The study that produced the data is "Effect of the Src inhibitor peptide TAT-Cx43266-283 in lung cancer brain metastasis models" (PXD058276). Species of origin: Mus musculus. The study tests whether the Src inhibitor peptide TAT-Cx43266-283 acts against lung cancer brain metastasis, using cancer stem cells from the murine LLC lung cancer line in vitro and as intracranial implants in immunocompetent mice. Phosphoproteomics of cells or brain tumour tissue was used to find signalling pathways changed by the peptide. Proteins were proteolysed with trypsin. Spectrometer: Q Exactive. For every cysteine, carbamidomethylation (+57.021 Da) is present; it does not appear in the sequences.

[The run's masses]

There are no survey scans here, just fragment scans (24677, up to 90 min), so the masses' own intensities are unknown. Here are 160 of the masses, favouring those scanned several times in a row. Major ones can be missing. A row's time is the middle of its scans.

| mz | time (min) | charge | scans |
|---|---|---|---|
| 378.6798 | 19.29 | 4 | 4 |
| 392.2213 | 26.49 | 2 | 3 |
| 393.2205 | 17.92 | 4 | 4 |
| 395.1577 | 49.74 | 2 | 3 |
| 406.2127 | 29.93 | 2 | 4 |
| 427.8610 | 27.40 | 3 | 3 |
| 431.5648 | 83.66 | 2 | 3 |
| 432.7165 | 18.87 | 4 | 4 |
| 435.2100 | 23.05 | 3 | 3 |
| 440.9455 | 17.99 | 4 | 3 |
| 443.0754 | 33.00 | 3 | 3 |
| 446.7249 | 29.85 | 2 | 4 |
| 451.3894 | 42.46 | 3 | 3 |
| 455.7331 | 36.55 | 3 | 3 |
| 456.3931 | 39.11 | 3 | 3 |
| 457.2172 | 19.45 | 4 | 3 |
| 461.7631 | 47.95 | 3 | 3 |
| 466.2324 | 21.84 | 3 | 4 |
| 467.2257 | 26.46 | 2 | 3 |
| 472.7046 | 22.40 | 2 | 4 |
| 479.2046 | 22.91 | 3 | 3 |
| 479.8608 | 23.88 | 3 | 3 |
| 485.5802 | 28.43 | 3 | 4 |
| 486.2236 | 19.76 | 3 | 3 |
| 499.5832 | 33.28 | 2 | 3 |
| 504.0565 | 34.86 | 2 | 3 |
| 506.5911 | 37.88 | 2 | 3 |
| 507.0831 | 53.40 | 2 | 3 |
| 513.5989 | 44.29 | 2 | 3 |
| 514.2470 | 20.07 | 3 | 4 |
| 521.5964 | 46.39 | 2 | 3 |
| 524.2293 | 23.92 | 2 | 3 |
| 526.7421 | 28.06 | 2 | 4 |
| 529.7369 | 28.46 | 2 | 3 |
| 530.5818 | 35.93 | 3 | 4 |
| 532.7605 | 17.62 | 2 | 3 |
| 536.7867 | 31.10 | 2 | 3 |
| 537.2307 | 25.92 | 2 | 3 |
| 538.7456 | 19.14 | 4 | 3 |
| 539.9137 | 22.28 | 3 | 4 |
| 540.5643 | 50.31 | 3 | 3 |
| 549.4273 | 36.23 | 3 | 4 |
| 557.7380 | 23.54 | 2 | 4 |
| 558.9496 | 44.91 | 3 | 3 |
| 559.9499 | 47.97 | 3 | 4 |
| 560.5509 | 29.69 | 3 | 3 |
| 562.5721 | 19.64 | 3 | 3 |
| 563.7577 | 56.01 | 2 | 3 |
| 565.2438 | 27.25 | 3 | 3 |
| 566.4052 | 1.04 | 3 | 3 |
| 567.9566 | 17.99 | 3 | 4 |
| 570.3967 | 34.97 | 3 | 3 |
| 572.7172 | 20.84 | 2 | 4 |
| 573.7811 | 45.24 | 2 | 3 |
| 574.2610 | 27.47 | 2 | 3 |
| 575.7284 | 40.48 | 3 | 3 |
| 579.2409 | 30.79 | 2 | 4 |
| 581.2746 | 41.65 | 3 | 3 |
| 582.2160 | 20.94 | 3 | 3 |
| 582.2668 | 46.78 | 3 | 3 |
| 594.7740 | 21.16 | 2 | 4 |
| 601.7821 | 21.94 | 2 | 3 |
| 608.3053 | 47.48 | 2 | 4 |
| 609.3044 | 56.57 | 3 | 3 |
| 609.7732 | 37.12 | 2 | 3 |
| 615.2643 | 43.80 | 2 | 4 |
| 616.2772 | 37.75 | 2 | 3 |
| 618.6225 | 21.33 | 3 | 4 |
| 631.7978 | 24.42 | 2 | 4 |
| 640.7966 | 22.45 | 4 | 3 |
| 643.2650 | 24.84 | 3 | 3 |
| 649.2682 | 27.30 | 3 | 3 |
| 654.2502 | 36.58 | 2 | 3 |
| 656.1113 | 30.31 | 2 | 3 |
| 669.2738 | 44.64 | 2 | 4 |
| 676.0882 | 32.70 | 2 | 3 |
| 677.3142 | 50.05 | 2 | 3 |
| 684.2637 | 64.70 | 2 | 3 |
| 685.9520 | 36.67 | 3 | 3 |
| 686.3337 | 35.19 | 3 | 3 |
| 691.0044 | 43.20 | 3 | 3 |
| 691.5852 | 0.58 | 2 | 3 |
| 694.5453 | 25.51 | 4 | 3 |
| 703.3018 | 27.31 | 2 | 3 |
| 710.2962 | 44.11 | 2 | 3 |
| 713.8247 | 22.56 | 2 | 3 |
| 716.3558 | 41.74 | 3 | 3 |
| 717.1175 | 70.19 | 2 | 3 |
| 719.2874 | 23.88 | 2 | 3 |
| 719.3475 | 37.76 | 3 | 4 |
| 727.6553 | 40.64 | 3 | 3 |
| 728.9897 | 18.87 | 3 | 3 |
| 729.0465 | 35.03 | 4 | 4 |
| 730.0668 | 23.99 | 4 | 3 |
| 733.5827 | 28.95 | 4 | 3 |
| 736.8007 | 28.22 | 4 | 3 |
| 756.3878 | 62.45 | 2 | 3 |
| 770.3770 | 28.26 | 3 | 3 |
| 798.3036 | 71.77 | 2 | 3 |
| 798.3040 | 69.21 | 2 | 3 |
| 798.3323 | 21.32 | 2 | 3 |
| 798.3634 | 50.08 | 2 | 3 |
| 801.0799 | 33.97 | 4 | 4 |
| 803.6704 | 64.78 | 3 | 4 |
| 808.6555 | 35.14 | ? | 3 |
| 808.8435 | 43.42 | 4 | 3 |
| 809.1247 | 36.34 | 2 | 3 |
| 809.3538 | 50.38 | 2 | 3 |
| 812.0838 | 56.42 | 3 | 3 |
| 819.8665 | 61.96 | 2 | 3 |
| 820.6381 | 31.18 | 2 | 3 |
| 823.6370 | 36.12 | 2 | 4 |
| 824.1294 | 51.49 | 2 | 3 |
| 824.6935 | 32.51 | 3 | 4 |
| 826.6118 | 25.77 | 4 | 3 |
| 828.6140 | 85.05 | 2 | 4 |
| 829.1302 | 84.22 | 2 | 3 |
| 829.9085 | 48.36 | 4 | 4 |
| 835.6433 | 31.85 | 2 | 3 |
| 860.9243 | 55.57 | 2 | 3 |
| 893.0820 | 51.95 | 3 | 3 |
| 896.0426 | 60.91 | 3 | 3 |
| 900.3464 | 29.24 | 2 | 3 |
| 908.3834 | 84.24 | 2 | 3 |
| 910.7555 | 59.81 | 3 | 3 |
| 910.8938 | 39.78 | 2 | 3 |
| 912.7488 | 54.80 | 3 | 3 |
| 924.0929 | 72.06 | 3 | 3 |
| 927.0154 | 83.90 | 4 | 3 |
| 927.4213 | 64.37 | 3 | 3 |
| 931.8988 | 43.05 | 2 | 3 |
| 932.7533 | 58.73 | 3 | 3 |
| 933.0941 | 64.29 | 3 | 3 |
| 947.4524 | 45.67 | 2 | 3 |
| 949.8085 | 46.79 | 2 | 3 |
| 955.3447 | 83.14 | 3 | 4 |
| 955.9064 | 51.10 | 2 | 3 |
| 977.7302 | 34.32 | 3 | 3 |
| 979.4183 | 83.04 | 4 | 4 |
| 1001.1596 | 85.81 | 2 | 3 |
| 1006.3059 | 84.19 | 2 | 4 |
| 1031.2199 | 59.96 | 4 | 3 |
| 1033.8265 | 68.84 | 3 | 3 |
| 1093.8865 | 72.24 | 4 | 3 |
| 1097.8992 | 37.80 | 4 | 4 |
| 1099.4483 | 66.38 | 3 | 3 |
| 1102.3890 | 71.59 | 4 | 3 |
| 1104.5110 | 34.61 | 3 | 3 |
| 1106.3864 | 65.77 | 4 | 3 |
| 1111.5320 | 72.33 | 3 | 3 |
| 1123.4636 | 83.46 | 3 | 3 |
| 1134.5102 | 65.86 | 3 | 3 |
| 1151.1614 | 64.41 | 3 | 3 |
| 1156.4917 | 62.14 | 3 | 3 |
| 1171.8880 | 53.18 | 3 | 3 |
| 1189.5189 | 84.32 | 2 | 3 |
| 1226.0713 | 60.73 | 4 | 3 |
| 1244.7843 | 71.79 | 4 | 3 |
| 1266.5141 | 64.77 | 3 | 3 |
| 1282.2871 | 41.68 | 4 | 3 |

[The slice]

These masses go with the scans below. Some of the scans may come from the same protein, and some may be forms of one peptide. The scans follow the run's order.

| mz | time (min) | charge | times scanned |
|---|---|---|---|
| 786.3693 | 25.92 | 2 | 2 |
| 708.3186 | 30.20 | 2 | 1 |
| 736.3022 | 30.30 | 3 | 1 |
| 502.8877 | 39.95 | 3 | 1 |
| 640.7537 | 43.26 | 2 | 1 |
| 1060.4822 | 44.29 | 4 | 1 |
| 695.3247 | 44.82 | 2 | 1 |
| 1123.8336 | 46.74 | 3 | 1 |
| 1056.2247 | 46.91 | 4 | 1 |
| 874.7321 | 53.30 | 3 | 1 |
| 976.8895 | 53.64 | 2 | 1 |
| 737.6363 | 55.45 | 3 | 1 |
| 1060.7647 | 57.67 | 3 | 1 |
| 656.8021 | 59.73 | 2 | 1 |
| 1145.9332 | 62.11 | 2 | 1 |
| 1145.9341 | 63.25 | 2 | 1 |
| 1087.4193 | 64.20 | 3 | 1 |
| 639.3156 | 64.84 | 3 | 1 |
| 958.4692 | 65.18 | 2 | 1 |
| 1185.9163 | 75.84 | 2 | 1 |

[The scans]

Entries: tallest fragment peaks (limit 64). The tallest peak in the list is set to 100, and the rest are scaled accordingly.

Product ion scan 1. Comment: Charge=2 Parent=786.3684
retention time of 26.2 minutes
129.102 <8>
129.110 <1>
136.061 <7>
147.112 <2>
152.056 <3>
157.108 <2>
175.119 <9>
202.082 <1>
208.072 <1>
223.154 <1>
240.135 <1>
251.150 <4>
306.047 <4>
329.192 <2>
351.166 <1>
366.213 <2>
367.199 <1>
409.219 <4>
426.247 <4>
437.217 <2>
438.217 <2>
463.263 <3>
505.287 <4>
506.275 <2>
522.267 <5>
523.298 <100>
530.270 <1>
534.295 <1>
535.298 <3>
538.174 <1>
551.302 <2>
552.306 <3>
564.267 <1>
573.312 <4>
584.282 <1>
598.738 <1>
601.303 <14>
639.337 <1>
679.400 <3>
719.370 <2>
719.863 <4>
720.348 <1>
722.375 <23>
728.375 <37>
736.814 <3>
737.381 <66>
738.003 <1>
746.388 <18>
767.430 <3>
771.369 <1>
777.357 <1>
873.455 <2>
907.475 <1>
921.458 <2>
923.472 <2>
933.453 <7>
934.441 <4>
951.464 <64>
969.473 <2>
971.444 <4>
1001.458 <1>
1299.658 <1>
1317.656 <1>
Candidates:
#1 RGSSAAAPPSS[+79.9663]PPPGR 85%
Fragment matches: 175.119 is y1, 329.192 is y3, 426.247 is y4, 523.298 is y5, 971.444 is y9, 530.270 is b6, 601.303 is b7, 157.108 is y1-H2O, 409.219 is y4-NH3, 506.275 is y5-NH3, 873.455 is y9-H3PO4, 1317.656 is y15-H3PO4, 584.282 is b7-NH3, 951.464 is b11-H3PO4, 1299.658 is b15-H3PO4, 573.312 is a7, 737.381 is prec-H3PO4^2+, 777.357 is prec-H2O^2+, 240.135 is internal-AAP

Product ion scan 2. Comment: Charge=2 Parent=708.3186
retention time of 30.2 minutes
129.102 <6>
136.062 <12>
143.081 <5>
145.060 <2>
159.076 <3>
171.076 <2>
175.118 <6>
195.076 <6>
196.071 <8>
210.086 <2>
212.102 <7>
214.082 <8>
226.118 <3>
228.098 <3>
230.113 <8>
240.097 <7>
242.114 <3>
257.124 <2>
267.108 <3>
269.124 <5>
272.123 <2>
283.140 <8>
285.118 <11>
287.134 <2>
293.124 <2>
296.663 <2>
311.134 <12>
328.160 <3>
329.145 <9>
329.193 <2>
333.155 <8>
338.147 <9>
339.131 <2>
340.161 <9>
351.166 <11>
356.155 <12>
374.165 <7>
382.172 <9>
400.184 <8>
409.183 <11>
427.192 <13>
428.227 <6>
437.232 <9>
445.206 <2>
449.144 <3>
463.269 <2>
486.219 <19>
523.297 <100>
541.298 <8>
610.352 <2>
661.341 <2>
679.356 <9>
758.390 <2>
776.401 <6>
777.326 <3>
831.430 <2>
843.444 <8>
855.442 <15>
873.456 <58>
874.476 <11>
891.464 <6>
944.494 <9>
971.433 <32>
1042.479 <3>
Against scan 1, this peptide measures about 156.10 Da lighter. Shared peaks include scan 1's y1, y3, y5 and y9. Shifted by that mass: scan 1's b6 to 374.165 (b5 here), b7 to 445.206 (b6 here).
Candidates:
#1 GSSAAAPPSS[+79.9663]PPPGR 90%
#2 GSSAAAPPS[+79.9663]SPPPGR 10%
Same sequence; the site is what is uncertain.
Fragment matches (best match): 175.118 is y1, 329.193 is y3, 523.297 is y5, 777.326 is y7, 971.433 is y9, 486.219 is y9^2+, 1042.479 is y10, 145.060 is b2, 374.165 is b5, 445.206 is b6, 679.356 is y7-H3PO4, 776.401 is y8-H3PO4, 873.456 is y9-H3PO4, 437.232 is y9-H3PO4^2+, 944.494 is y10-H3PO4, 214.082 is b3-H2O, 285.118 is b4-H2O, 356.155 is b5-H2O, 427.192 is b6-H2O, 143.081 is internal-AA, 159.076 is internal-SA, 212.102 is internal-SAA-H2O, 230.113 is internal-SAA, 449.144 is internal-PPSS[+79.9663]

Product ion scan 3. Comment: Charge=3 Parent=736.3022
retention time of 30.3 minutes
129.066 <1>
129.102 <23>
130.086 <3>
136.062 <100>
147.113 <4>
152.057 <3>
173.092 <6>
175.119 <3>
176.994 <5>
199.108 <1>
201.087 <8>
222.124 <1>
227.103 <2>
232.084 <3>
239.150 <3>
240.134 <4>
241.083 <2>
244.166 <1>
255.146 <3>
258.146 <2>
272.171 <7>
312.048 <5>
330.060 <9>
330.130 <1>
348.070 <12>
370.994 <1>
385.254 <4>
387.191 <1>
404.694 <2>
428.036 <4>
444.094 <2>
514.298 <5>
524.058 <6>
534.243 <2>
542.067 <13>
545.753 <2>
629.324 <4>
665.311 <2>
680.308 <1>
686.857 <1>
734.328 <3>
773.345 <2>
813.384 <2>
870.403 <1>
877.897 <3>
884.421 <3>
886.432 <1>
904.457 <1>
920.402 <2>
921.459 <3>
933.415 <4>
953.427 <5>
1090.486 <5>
Candidates:
#1 KQGGGDHQIHS[+79.9663]AS[+79.9663]DDEIPR 90%
Fragment matches: 175.119 is y1, 272.171 is y2, 385.254 is y3, 514.298 is y4, 629.324 is y5, 680.308 is b7, 404.694 is b8^2+, 921.459 is b9, 255.146 is y2-NH3, 813.384 is y7-H3PO4, 884.421 is y8-H3PO4, 239.150 is b2-H2O, 240.134 is b2-NH3

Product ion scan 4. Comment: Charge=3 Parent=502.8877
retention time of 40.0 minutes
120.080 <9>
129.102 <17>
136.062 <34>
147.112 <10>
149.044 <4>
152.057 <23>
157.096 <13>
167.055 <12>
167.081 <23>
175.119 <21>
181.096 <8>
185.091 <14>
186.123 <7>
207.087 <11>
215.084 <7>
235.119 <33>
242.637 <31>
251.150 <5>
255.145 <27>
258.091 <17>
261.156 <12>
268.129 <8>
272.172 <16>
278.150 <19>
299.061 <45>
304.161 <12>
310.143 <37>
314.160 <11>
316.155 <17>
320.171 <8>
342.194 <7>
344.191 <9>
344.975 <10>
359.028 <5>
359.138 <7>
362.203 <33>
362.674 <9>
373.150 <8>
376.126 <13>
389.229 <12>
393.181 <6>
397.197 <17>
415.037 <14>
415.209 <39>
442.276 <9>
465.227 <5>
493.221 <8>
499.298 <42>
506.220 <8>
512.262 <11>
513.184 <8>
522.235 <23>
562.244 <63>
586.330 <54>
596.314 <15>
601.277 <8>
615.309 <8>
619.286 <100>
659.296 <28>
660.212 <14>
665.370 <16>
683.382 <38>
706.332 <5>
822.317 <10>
Candidates:
#1 EMLHS[+79.9663]PLPCTGGK 99%
Fragment matches: 147.112 is y1, 261.156 is y3, 362.203 is y4, 522.235 is y5, 619.286 is y6, 310.143 is y6^2+, 415.209 is y8^2+, 493.221 is b8^2+, 129.102 is y1-H2O, 186.123 is y2-H2O, 344.191 is y4-H2O, 601.277 is y6-H2O, 660.212 is b5-H2O, 359.138 is internal-PCT, 376.126 is internal-CTGG

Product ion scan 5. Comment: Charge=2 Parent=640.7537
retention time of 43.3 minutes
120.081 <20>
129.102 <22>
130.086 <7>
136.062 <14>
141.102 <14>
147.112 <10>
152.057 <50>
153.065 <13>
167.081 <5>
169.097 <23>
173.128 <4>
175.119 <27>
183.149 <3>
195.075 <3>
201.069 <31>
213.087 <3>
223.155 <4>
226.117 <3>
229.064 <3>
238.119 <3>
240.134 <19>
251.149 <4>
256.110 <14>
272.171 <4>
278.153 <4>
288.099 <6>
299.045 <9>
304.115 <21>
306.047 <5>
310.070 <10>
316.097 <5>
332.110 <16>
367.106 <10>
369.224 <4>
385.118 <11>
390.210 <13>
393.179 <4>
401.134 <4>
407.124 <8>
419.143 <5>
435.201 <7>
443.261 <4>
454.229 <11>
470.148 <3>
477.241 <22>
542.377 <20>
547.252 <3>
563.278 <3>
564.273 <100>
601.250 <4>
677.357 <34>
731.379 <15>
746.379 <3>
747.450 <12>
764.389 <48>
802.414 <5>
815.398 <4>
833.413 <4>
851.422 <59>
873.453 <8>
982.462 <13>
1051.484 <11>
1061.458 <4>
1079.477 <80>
Candidates:
#1 MS[+79.9663]MSSISSGSAR 99%
Fragment matches: 175.119 is y1, 390.210 is y4, 477.241 is y5, 564.273 is y6, 677.357 is y7, 764.389 is y8, 851.422 is y9, 982.462 is y10, 299.045 is b2, 547.252 is y6-NH3, 746.379 is y8-H2O, 833.413 is y9-H2O, 1051.484 is y11-H3PO4, 201.069 is b2-H3PO4, 332.110 is b3-H3PO4, 419.143 is b4-H3PO4

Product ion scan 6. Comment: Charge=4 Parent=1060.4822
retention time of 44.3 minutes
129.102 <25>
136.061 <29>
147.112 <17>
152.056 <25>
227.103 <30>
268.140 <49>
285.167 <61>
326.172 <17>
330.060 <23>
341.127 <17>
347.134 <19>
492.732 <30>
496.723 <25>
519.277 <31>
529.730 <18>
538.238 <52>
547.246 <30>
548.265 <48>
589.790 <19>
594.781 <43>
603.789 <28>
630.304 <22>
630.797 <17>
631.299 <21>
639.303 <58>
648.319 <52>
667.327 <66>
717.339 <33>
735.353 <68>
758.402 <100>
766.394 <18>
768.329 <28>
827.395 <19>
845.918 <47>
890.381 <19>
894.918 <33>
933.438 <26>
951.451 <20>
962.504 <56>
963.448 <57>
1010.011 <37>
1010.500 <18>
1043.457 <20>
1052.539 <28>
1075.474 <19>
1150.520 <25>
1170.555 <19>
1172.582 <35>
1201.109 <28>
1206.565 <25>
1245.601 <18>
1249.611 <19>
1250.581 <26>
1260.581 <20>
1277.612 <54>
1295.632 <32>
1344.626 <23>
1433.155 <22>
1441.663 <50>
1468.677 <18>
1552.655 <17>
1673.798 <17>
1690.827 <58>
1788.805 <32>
Candidates:
#1 QRPHESPCTLACDTSGPEVSQIPCRPQPQS[+79.9663]PLGSQEK 98%
Fragment matches: 147.112 is y1, 548.265 is y5, 758.402 is y7, 1150.520 is y10, 1788.805 is y15, 894.918 is y15^2+, 951.451 is y16^2+, 285.167 is b2, 519.277 is b4, 648.319 is b5, 735.353 is b6, 496.723 is b8^2+, 547.246 is b9^2+, 1206.565 is b10, 603.789 is b10^2+, 1277.612 is b11, 639.303 is b11^2+, 1552.655 is b13, 129.102 is y1-H2O, 1052.539 is y10-H3PO4, 1690.827 is y15-H3PO4, 845.918 is y15-H3PO4^2+, 1010.011 is y18-H3PO4^2+, 1172.582 is y21-H3PO4^2+, 1201.109 is y22-H3PO4^2+, 268.140 is b2-NH3, 630.304 is b5-H2O, 631.299 is b5-NH3, 717.339 is b6-H2O, 1075.474 is b9-H2O, 538.238 is b9-H2O^2+, 594.781 is b10-H2O^2+, 1260.581 is b11-NH3, 630.797 is b11-NH3^2+, 768.329 is b13-NH3^2+, 890.381 is b16-H2O^2+, 1249.611 is a11, 227.103 is internal-PE, 326.172 is internal-PEV

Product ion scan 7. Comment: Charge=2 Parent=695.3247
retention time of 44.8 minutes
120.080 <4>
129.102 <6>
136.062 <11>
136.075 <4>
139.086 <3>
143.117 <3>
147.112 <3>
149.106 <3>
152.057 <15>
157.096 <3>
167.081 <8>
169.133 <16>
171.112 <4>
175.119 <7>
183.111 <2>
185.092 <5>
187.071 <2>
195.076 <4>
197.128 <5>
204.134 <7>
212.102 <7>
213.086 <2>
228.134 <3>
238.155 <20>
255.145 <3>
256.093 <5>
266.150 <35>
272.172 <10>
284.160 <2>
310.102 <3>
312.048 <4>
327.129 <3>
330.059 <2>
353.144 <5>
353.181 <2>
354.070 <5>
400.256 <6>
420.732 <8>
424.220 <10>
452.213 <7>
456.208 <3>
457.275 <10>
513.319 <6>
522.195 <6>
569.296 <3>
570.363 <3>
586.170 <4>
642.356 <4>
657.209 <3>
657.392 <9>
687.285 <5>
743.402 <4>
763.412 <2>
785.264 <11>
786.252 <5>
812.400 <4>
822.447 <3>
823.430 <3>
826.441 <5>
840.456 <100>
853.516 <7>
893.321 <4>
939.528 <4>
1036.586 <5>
Candidates:
#1 ADS[+79.9663]PVPTEQLPR 99%
Fragment matches: 175.119 is y1, 272.172 is y2, 513.319 is y4, 642.356 is y5, 743.402 is y6, 840.456 is y7, 420.732 is y7^2+, 939.528 is y8, 1036.586 is y9, 187.071 is b2, 354.070 is b3, 255.145 is y2-NH3, 822.447 is y7-H2O, 823.430 is y7-NH3, 256.093 is b3-H3PO4, 353.144 is b4-H3PO4, 452.213 is b5-H3PO4, 456.208 is internal-PTEQ, 569.296 is internal-PTEQL

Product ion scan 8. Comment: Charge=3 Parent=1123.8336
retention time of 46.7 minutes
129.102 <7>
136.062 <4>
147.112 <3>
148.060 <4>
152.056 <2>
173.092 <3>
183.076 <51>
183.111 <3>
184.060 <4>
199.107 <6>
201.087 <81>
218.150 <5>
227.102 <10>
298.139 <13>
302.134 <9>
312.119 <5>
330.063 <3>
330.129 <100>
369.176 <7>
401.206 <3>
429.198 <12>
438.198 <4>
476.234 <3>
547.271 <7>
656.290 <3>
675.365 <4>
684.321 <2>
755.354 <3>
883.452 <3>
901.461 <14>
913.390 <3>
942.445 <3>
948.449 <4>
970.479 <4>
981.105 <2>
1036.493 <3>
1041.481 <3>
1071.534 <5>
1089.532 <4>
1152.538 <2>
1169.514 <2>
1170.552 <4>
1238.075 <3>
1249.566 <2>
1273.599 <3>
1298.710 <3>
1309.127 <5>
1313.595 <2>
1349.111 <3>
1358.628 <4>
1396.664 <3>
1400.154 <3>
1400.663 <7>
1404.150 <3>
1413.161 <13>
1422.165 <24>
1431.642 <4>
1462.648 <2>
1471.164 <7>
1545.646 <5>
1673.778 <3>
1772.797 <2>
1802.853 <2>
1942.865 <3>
Candidates: unknown

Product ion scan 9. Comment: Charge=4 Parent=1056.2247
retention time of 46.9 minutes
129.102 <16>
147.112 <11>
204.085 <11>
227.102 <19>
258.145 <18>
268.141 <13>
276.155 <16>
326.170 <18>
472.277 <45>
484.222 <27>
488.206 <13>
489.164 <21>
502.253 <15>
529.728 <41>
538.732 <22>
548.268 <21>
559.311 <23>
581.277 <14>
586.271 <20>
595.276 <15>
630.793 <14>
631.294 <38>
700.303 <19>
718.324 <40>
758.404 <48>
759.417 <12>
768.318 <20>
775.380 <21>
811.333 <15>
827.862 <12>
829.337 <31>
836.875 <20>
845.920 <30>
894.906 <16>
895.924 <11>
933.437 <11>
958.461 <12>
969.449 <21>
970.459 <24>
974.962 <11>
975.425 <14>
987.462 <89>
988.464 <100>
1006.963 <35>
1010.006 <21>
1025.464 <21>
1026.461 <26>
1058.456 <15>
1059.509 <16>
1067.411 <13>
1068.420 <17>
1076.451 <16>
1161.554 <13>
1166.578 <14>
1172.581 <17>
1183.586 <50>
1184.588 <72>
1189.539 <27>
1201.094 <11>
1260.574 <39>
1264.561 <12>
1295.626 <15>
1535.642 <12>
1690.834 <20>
Compared with scan 6, this peptide measures about 17.03 Da lighter. Shared peaks include scan 6's y1, y5, y7 and y15^2+. Moved by the same mass, divided by the ion's charge: scan 6's b2 to 268.141, b4 to 502.253, b5 to 631.294, b6 to 718.324, b8^2+ to 488.206.
Candidates:
#1 [-17.0265]-QRPHESPCTLACDTSGPEVSQIPCRPQPQS[+79.9663]PLGSQEK 90%
Fragment matches: 147.112 is y1, 276.155 is y2, 548.268 is y5, 758.404 is y7, 894.906 is y15^2+, 268.141 is b2, 502.253 is b4, 631.294 is b5, 718.324 is b6, 975.425 is b8, 488.206 is b8^2+, 1076.451 is b9, 538.732 is b9^2+, 1189.539 is b10, 595.276 is b10^2+, 1260.574 is b11, 630.793 is b11^2+, 1535.642 is b13, 768.318 is b13^2+, 129.102 is y1-H2O, 258.145 is y2-H2O, 1690.834 is y15-H3PO4, 845.920 is y15-H3PO4^2+, 1006.963 is y17-NH3^2+, 1010.006 is y18-H3PO4^2+, 1172.581 is y21-H3PO4^2+, 1201.094 is y22-H3PO4^2+, 700.303 is b6-H2O, 1058.456 is b9-H2O, 529.728 is b9-H2O^2+, 586.271 is b10-H2O^2+, 1161.554 is a10, 227.102 is internal-PE, 326.170 is internal-PEV

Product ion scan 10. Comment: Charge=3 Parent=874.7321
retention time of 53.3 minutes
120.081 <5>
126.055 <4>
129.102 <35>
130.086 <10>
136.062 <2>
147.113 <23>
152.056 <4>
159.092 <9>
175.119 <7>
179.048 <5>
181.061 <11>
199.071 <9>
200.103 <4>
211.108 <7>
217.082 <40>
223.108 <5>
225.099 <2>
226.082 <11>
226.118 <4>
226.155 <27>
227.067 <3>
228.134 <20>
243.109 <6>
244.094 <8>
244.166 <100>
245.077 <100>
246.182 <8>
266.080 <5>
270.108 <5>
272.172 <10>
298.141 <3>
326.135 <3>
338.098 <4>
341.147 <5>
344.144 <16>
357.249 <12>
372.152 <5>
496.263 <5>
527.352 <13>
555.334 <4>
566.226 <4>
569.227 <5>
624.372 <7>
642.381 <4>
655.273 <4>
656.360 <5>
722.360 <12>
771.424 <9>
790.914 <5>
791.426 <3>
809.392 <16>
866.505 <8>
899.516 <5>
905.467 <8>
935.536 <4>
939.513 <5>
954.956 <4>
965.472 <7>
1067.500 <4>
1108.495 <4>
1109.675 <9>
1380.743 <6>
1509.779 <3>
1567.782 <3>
Candidates:
#1 DEVQNEGTAAESDS[+79.9663]PLKEDGLLPK 60%
#2 DEVQNEGTAAES[+79.9663]DSPLKEDGLLPK 35%
Same sequence; the site is what is uncertain.
Fragment matches (best match): 147.113 is y1, 244.166 is y2, 357.249 is y3, 527.352 is y5, 642.381 is y6, 771.424 is y7, 899.516 is y8, 555.334 is y10^2+, 245.077 is b2, 344.144 is b3, 129.102 is y1-H2O, 130.086 is y1-NH3, 226.155 is y2-H2O, 624.372 is y6-H2O, 1380.743 is y13-H3PO4, 1509.779 is y14-H3PO4, 790.914 is y15-H3PO4^2+, 905.467 is y18-H3PO4^2+, 227.067 is b2-H2O, 326.135 is b3-H2O, 217.082 is a2, 226.082 is internal-NE-H2O, 228.134 is internal-VQ, 243.109 is internal-QN, 244.094 is internal-NE, 372.152 is internal-QNE

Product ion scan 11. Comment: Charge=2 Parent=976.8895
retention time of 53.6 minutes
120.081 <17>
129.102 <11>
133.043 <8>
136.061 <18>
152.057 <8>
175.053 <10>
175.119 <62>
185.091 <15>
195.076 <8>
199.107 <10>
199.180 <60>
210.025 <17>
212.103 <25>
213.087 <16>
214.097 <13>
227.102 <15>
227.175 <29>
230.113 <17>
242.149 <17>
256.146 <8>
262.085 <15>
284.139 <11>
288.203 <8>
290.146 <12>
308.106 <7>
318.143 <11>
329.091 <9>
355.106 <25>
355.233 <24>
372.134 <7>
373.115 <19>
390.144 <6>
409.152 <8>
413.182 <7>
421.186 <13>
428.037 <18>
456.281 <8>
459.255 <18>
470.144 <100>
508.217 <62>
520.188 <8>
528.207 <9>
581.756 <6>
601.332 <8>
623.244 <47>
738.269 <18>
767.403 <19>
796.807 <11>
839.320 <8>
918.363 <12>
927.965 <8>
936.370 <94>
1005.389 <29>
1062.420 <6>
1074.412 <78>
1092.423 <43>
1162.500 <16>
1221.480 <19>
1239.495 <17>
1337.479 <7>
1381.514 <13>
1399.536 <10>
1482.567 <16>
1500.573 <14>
Candidates:
#1 LLQTCFSS[+79.9663]PTDDSMDR 98%
Fragment matches: 175.119 is y1, 290.146 is y2, 421.186 is y3, 508.217 is y4, 623.244 is y5, 738.269 is y6, 839.320 is y7, 936.370 is y8, 1337.479 is y11, 227.175 is b2, 355.233 is b3, 456.281 is b4, 918.363 is y8-H2O, 1005.389 is y9-H3PO4, 1092.423 is y10-H3PO4, 1239.495 is y11-H3PO4, 1500.573 is y13-H3PO4, 199.180 is a2, 199.107 is internal-PT, 212.103 is internal-QT-H2O, 230.113 is internal-QT, 242.149 is internal-LQ, 262.085 is internal-TC, 308.106 is internal-CF, 372.134 is internal-QTC-H2O, 390.144 is internal-QTC, 409.152 is internal-TCF, 120.081 is immonium F, 133.043 is immonium C(cam)

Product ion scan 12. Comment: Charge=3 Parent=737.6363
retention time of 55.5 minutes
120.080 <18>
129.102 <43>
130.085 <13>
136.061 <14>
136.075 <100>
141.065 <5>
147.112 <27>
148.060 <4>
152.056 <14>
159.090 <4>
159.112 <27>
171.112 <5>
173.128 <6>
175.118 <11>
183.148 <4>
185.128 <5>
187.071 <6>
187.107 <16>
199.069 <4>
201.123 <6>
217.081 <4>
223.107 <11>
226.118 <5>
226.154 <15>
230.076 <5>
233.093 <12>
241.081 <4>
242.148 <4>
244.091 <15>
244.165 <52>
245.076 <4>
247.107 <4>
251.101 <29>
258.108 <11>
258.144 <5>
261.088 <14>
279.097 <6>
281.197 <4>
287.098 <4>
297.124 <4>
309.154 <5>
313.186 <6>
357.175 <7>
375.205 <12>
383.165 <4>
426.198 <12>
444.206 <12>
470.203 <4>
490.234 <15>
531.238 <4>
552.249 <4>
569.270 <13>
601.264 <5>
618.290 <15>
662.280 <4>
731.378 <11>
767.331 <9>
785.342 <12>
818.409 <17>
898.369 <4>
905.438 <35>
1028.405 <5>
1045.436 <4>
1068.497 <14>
Candidates:
#1 SVAS[+79.9663]NQSEMEYSSLQDMPK 75%
#2 SVASNQS[+79.9663]EMEYSSLQDMPK 20%
Same sequence; the site is what is uncertain.
Fragment matches (best match): 147.112 is y1, 244.165 is y2, 375.205 is y3, 490.234 is y4, 618.290 is y5, 731.378 is y6, 818.409 is y7, 905.438 is y8, 1068.497 is y9, 187.107 is b2, 258.144 is b3, 129.102 is y1-H2O, 130.085 is y1-NH3, 226.154 is y2-H2O, 601.264 is y5-NH3, 569.270 is b6-H3PO4, 785.342 is b8-H3PO4, 1045.436 is b10-H3PO4, 159.112 is a2, 171.112 is internal-VA, 173.128 is internal-SL-CO, 199.069 is internal-SE-H2O, 201.123 is internal-SL, 217.081 is internal-SE, 223.107 is internal-YS-CO, 233.093 is internal-EM-CO, 242.148 is internal-LQ, 244.091 is internal-QD, 251.101 is internal-YS, 261.088 is internal-EM, 357.175 is internal-LQD, 444.206 is internal-SLQD, 136.075 is immonium Y

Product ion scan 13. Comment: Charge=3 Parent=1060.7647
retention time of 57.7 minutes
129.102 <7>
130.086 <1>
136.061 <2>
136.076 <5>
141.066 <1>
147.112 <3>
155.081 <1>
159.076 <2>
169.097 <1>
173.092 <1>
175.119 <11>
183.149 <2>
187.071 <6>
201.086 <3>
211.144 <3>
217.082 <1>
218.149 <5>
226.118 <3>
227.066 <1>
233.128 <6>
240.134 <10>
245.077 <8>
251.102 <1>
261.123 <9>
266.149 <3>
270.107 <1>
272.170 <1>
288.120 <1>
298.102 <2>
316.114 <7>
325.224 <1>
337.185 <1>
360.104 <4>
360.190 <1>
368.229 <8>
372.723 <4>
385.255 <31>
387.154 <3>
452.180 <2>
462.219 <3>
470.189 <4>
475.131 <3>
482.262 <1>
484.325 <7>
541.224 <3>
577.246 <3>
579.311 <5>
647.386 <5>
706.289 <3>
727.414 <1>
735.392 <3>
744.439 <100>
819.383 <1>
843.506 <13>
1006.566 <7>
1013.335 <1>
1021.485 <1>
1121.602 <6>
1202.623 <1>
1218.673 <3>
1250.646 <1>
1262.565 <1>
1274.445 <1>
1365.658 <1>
Candidates:
#1 ADEATAGGSRS[+79.9663]EDEDEDDEDYVPYVPLR 35%
#2 ADEATAGGS[+79.9663]RSEDEDEDDEDYVPYVPLR 35%
#3 ADEAT[+79.9663]AGGSRSEDEDEDDEDYVPYVPLR 25%
Same sequence; the site is what is uncertain.
Fragment matches (best match): 175.119 is y1, 385.255 is y3, 484.325 is y4, 647.386 is y5, 744.439 is y6, 372.723 is y6^2+, 843.506 is y7, 1006.566 is y8, 1121.602 is y9, 1250.646 is y10, 1365.658 is y11, 187.071 is b2, 316.114 is b3, 387.154 is b4, 368.229 is y3-NH3, 727.414 is y6-NH3, 298.102 is b3-H2O, 470.189 is b5-H2O, 541.224 is b6-H2O, 159.076 is a2, 288.120 is a3, 155.081 is internal-AT-H2O, 173.092 is internal-AT, 183.149 is internal-PL-CO, 201.086 is internal-EA, 211.144 is internal-PL, 217.082 is internal-DE-CO, 227.066 is internal-DE-H2O, 233.128 is internal-PY-CO, 245.077 is internal-DE, 261.123 is internal-PY, 360.104 is internal-DED, 360.190 is internal-YVP, 475.131 is internal-DEDD, 136.076 is immonium Y

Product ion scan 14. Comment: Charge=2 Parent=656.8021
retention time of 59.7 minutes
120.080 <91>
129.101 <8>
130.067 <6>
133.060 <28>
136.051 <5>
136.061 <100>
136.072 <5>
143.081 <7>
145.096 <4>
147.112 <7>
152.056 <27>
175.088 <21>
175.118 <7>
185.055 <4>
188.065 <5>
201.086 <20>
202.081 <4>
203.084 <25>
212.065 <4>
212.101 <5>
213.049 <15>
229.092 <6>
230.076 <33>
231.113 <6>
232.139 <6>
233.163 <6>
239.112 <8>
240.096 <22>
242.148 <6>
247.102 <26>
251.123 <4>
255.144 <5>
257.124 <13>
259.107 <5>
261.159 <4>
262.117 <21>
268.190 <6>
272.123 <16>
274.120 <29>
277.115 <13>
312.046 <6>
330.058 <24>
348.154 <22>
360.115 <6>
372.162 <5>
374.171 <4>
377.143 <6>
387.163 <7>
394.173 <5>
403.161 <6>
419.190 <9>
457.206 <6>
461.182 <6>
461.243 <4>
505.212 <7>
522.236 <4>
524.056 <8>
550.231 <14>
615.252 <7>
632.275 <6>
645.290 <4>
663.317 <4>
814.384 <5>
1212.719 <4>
Candidates:
#1 MAAEFIQQFNN 99%
Fragment matches: 133.060 is y1, 247.102 is y2, 394.173 is y3, 522.236 is y4, 203.084 is b2, 274.120 is b3, 403.161 is b4, 550.231 is b5, 663.317 is b6, 229.092 is y2-H2O, 230.076 is y2-NH3, 377.143 is y3-NH3, 505.212 is y4-NH3, 175.088 is a2, 272.123 is internal-AAE, 348.154 is internal-AEF, 419.190 is internal-AAEF, 120.080 is immonium F

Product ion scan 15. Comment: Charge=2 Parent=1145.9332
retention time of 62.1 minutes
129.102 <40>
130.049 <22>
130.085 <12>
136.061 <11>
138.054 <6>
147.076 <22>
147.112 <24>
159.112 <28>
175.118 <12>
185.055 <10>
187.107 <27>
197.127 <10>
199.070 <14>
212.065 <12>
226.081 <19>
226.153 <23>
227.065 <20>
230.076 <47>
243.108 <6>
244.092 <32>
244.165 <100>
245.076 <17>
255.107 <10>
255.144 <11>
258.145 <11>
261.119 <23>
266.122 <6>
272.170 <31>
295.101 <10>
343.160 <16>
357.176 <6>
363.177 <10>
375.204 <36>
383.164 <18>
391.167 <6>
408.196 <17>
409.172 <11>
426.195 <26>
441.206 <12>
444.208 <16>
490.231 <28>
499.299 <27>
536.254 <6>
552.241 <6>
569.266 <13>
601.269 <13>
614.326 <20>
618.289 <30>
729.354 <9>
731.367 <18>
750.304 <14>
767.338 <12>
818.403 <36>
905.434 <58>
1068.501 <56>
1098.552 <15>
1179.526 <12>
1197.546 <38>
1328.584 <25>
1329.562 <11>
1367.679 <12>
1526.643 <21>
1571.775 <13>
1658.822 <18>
Candidates:
#1 SVAS[+79.9663]NQS[+79.9663]EMEYSSLQDMPK 99%
Fragment matches: 147.112 is y1, 244.165 is y2, 375.204 is y3, 490.231 is y4, 618.289 is y5, 731.367 is y6, 818.403 is y7, 905.434 is y8, 1068.501 is y9, 1197.546 is y10, 1328.584 is y11, 187.107 is b2, 258.145 is b3, 129.102 is y1-H2O, 130.085 is y1-NH3, 226.153 is y2-H2O, 601.269 is y5-NH3, 1179.526 is y10-H2O, 1526.643 is y13-H3PO4, 441.206 is b5-H3PO4, 569.266 is b6-H3PO4, 159.112 is a2, 243.108 is internal-NQ, 244.092 is internal-QD, 357.176 is internal-LQD, 444.208 is internal-SLQD

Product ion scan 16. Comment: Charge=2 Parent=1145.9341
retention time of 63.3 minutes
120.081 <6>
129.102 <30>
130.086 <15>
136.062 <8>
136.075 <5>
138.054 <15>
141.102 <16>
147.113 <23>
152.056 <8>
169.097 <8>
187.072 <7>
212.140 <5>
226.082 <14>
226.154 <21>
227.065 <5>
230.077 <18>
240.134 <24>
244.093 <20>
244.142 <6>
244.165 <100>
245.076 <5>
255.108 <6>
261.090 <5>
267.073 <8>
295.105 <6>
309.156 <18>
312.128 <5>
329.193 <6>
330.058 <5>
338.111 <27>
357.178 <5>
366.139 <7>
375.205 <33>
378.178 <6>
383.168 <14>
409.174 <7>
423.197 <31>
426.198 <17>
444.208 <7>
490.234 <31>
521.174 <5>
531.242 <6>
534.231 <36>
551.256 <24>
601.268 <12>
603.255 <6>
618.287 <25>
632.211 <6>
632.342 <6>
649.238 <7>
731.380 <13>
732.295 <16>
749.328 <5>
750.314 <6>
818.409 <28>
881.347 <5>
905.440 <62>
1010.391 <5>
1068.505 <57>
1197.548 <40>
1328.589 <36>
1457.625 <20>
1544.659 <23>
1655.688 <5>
The same precursor as scan 15. A modification may sit on another residue here, which would move the fragments between the two sites. Recurring here: scan 15's y4, y5, y6, y7, y8, y9, y10 and y11.
Candidates:
#1 S[+79.9663]VAS[+79.9663]NQSEMEYSSLQDMPK 99%
Fragment matches: 147.113 is y1, 244.165 is y2, 375.205 is y3, 490.234 is y4, 618.287 is y5, 731.380 is y6, 818.409 is y7, 905.440 is y8, 1068.505 is y9, 1197.548 is y10, 1328.589 is y11, 1457.625 is y12, 1544.659 is y13, 267.073 is b2, 338.111 is b3, 129.102 is y1-H2O, 130.086 is y1-NH3, 226.154 is y2-H2O, 601.268 is y5-NH3, 1655.688 is y14-NH3, 169.097 is b2-H3PO4, 240.134 is b3-H3PO4, 521.174 is b5-H3PO4, 649.238 is b6-H3PO4, 244.093 is internal-QD, 261.090 is internal-EM, 357.178 is internal-LQD, 444.208 is internal-SLQD, 136.075 is immonium Y

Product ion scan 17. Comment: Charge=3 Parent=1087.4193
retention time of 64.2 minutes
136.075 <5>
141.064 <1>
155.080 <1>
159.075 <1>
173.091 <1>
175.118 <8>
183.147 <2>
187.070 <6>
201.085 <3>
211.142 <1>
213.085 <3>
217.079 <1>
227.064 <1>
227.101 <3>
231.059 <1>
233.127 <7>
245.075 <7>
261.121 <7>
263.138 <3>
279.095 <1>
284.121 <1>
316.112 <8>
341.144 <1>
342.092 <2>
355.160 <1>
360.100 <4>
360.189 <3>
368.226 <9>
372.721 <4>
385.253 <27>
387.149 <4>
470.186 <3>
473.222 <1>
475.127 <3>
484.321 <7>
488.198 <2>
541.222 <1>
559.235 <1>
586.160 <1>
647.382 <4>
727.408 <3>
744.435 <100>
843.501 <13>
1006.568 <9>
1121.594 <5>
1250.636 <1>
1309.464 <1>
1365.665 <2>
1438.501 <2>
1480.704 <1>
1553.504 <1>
Candidates:
#1 ADEATAGGS[+79.9663]RS[+79.9663]EDEDEDDEDYVPYVPLR 98%
Fragment matches: 175.118 is y1, 385.253 is y3, 484.321 is y4, 647.382 is y5, 744.435 is y6, 372.721 is y6^2+, 843.501 is y7, 1006.568 is y8, 1121.594 is y9, 1250.636 is y10, 1365.665 is y11, 1480.704 is y12, 187.070 is b2, 316.112 is b3, 387.149 is b4, 488.198 is b5, 559.235 is b6, 1438.501 is b25^2+, 368.226 is y3-NH3, 727.408 is y6-NH3, 470.186 is b5-H2O, 541.222 is b6-H2O, 1309.464 is b13-H3PO4, 159.075 is a2, 155.080 is internal-AT-H2O, 173.091 is internal-AT, 183.147 is internal-PL-CO, 201.085 is internal-EA, 211.142 is internal-PL, 217.079 is internal-DE-CO, 227.064 is internal-DE-H2O, 231.059 is internal-DD, 233.127 is internal-PY-CO, 245.075 is internal-DE, 261.121 is internal-PY, 263.138 is internal-YV, 279.095 is internal-DY, 342.092 is internal-DED-H2O, 360.100 is internal-DED, 360.189 is internal-YVP, 475.127 is internal-DEDD, 136.075 is immonium Y

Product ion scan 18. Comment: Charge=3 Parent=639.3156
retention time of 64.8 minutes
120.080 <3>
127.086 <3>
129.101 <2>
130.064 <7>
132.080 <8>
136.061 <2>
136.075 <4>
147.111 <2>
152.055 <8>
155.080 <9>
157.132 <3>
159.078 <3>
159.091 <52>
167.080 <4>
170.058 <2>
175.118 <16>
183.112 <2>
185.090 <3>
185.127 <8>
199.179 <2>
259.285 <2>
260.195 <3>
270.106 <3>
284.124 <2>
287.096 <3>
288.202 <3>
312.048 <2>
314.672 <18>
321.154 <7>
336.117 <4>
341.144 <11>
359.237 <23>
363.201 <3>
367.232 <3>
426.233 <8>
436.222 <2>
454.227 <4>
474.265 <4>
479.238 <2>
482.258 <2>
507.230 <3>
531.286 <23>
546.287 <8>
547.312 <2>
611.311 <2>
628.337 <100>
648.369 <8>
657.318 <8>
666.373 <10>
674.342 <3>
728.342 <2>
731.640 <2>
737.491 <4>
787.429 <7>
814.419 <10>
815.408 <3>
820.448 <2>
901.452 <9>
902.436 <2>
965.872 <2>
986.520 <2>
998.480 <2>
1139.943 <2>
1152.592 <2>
Candidates:
#1 LAIS[+79.9663]PTTPGPSWPGDALR 55%
#2 LAISPTT[+79.9663]PGPSWPGDALR 35%
#3 LAISPT[+79.9663]TPGPSWPGDALR 10%
Same sequence; the site is what is uncertain.
Fragment matches (best match): 175.118 is y1, 288.202 is y2, 359.237 is y3, 474.265 is y4, 531.286 is y5, 628.337 is y6, 314.672 is y6^2+, 814.419 is y7, 901.452 is y8, 1152.592 is y11, 185.127 is b2, 611.311 is y6-NH3, 367.232 is b4-H3PO4, 666.373 is b7-H3PO4, 820.448 is b9-H3PO4, 157.132 is a2, 127.086 is internal-PG-CO, 155.080 is internal-PG, 167.080 is internal-PS-H2O, 185.090 is internal-PS, 270.106 is internal-PGD, 341.144 is internal-PGDA, 454.227 is internal-PTTPG, 159.091 is immonium W

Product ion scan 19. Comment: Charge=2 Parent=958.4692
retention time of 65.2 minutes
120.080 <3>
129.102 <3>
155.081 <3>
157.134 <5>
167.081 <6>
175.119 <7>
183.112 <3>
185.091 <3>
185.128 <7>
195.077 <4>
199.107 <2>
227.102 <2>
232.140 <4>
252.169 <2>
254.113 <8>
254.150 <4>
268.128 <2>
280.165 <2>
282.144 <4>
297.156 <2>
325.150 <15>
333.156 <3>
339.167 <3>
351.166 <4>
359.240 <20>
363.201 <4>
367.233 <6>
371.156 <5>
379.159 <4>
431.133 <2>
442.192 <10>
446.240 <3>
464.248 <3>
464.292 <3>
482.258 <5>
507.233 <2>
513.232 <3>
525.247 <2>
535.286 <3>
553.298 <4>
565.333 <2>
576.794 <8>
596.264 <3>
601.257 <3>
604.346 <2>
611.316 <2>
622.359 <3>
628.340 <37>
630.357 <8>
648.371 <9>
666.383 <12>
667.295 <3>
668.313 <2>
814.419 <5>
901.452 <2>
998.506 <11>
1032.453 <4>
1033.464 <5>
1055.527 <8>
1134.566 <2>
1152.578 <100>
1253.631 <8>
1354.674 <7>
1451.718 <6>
Candidates:
#1 LAIS[+79.9663]PTTPGPSWPGDALR 99%
Fragment matches: 175.119 is y1, 359.240 is y3, 628.340 is y6, 814.419 is y7, 901.452 is y8, 998.506 is y9, 1055.527 is y10, 1152.578 is y11, 576.794 is y11^2+, 1253.631 is y12, 1354.674 is y13, 1451.718 is y14, 185.128 is b2, 611.316 is y6-NH3, 1134.566 is y11-H2O, 367.233 is b4-H3PO4, 565.333 is b6-H3PO4, 666.383 is b7-H3PO4, 157.134 is a2, 155.081 is internal-PG, 167.081 is internal-PS-H2O, 185.091 is internal-PS, 199.107 is internal-PT, 339.167 is internal-PGPS, 525.247 is internal-PGPSW

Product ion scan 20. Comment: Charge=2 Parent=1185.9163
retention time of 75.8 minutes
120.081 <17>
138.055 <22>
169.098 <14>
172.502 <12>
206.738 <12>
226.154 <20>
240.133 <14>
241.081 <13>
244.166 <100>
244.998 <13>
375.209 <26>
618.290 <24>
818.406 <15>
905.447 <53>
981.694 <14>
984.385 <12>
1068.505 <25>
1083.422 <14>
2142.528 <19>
Against scan 16, the neutral mass is about 79.96 Da heavier. Recurring here: scan 16's y2, y3, y5, y7, y8 and y9.
Candidates:
#1 S[+79.9663]VAS[+79.9663]NQS[+79.9663]EMEYSSLQDMPK 85%
Fragment matches: 244.166 is y2, 375.209 is y3, 618.290 is y5, 818.406 is y7, 905.447 is y8, 1068.505 is y9, 226.154 is y2-H2O, 169.098 is b2-H3PO4, 240.133 is b3-H3PO4

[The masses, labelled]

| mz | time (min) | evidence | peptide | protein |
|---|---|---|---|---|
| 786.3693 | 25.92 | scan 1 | RGSSAAAPPSS[+79.9663]PPPGR | Stk32c |
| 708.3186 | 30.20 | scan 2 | GSSAAAPPSS[+79.9663]PPPGR (site uncertain) | Stk32c |
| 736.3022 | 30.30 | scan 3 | KQGGGDHQIHS[+79.9663]AS[+79.9663]DDEIPR | Btbd8 |
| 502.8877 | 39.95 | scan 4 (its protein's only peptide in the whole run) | EMLHS[+79.9663]PLPCTGGK | Sarm1 (rests on one peptide) |
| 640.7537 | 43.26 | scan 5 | MS[+79.9663]MSSISSGSAR | Stk32c |
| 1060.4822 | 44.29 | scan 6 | QRPHESPCTLACDTSGPEVSQIPCRPQPQS[+79.9663]PLGSQEK | Btbd8 |
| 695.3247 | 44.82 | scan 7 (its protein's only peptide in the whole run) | ADS[+79.9663]PVPTEQLPR | Med26 (rests on one peptide) |
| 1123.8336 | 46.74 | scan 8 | unlabelled | - |
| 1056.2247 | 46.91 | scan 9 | [-17.0265]-QRPHESPCTLACDTSGPEVSQIPCRPQPQS[+79.9663]PLGSQEK | Btbd8 |
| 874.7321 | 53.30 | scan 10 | DEVQNEGTAAESDS[+79.9663]PLKEDGLLPK (site uncertain) | Ccar2 |
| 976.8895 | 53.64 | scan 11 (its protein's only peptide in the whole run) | LLQTCFSS[+79.9663]PTDDSMDR | Hspbp1 (rests on one peptide) |
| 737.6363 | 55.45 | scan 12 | SVAS[+79.9663]NQSEMEYSSLQDMPK (site uncertain) | Ccar2 |
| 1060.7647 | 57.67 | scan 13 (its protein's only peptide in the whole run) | ADEATAGGSRS[+79.9663]EDEDEDDEDYVPYVPLR (site uncertain) | Ddx41 (rests on one peptide) |
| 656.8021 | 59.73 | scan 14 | MAAEFIQQFNN | Nsf |
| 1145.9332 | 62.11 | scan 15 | SVAS[+79.9663]NQS[+79.9663]EMEYSSLQDMPK | Ccar2 |
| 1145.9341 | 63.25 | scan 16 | S[+79.9663]VAS[+79.9663]NQSEMEYSSLQDMPK | Ccar2 |
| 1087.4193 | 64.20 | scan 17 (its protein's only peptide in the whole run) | ADEATAGGS[+79.9663]RS[+79.9663]EDEDEDDEDYVPYVPLR | Ddx41 (rests on one peptide) |
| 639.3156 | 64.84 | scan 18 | LAIS[+79.9663]PTTPGPSWPGDALR (site uncertain) | Ncdn |
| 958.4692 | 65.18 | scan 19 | LAIS[+79.9663]PTTPGPSWPGDALR | Ncdn |
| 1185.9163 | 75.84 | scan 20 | S[+79.9663]VAS[+79.9663]NQS[+79.9663]EMEYSSLQDMPK | Ccar2 |

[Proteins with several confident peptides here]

- Scans 1, 2 and 5: 3 peptides of Serine/threonine-protein kinase 32C (Stk32c, Q8QZV4). These scans cover residues 8-23 and 68-79 of its 488 residues.
- Scans 3, 6 and 9: 2 peptides of BTB/POZ domain-containing protein 8 (Btbd8, D3YUB6). These scans cover residues 964-1000 and 1285-1303 of its 1751 residues.
- Scans 10, 12, 15, 16 and 20: 2 peptides of Cell cycle and apoptosis regulator protein 2 (Ccar2, Q8VDP4). These scans cover residues 599-622 and 674-692 of its 922 residues.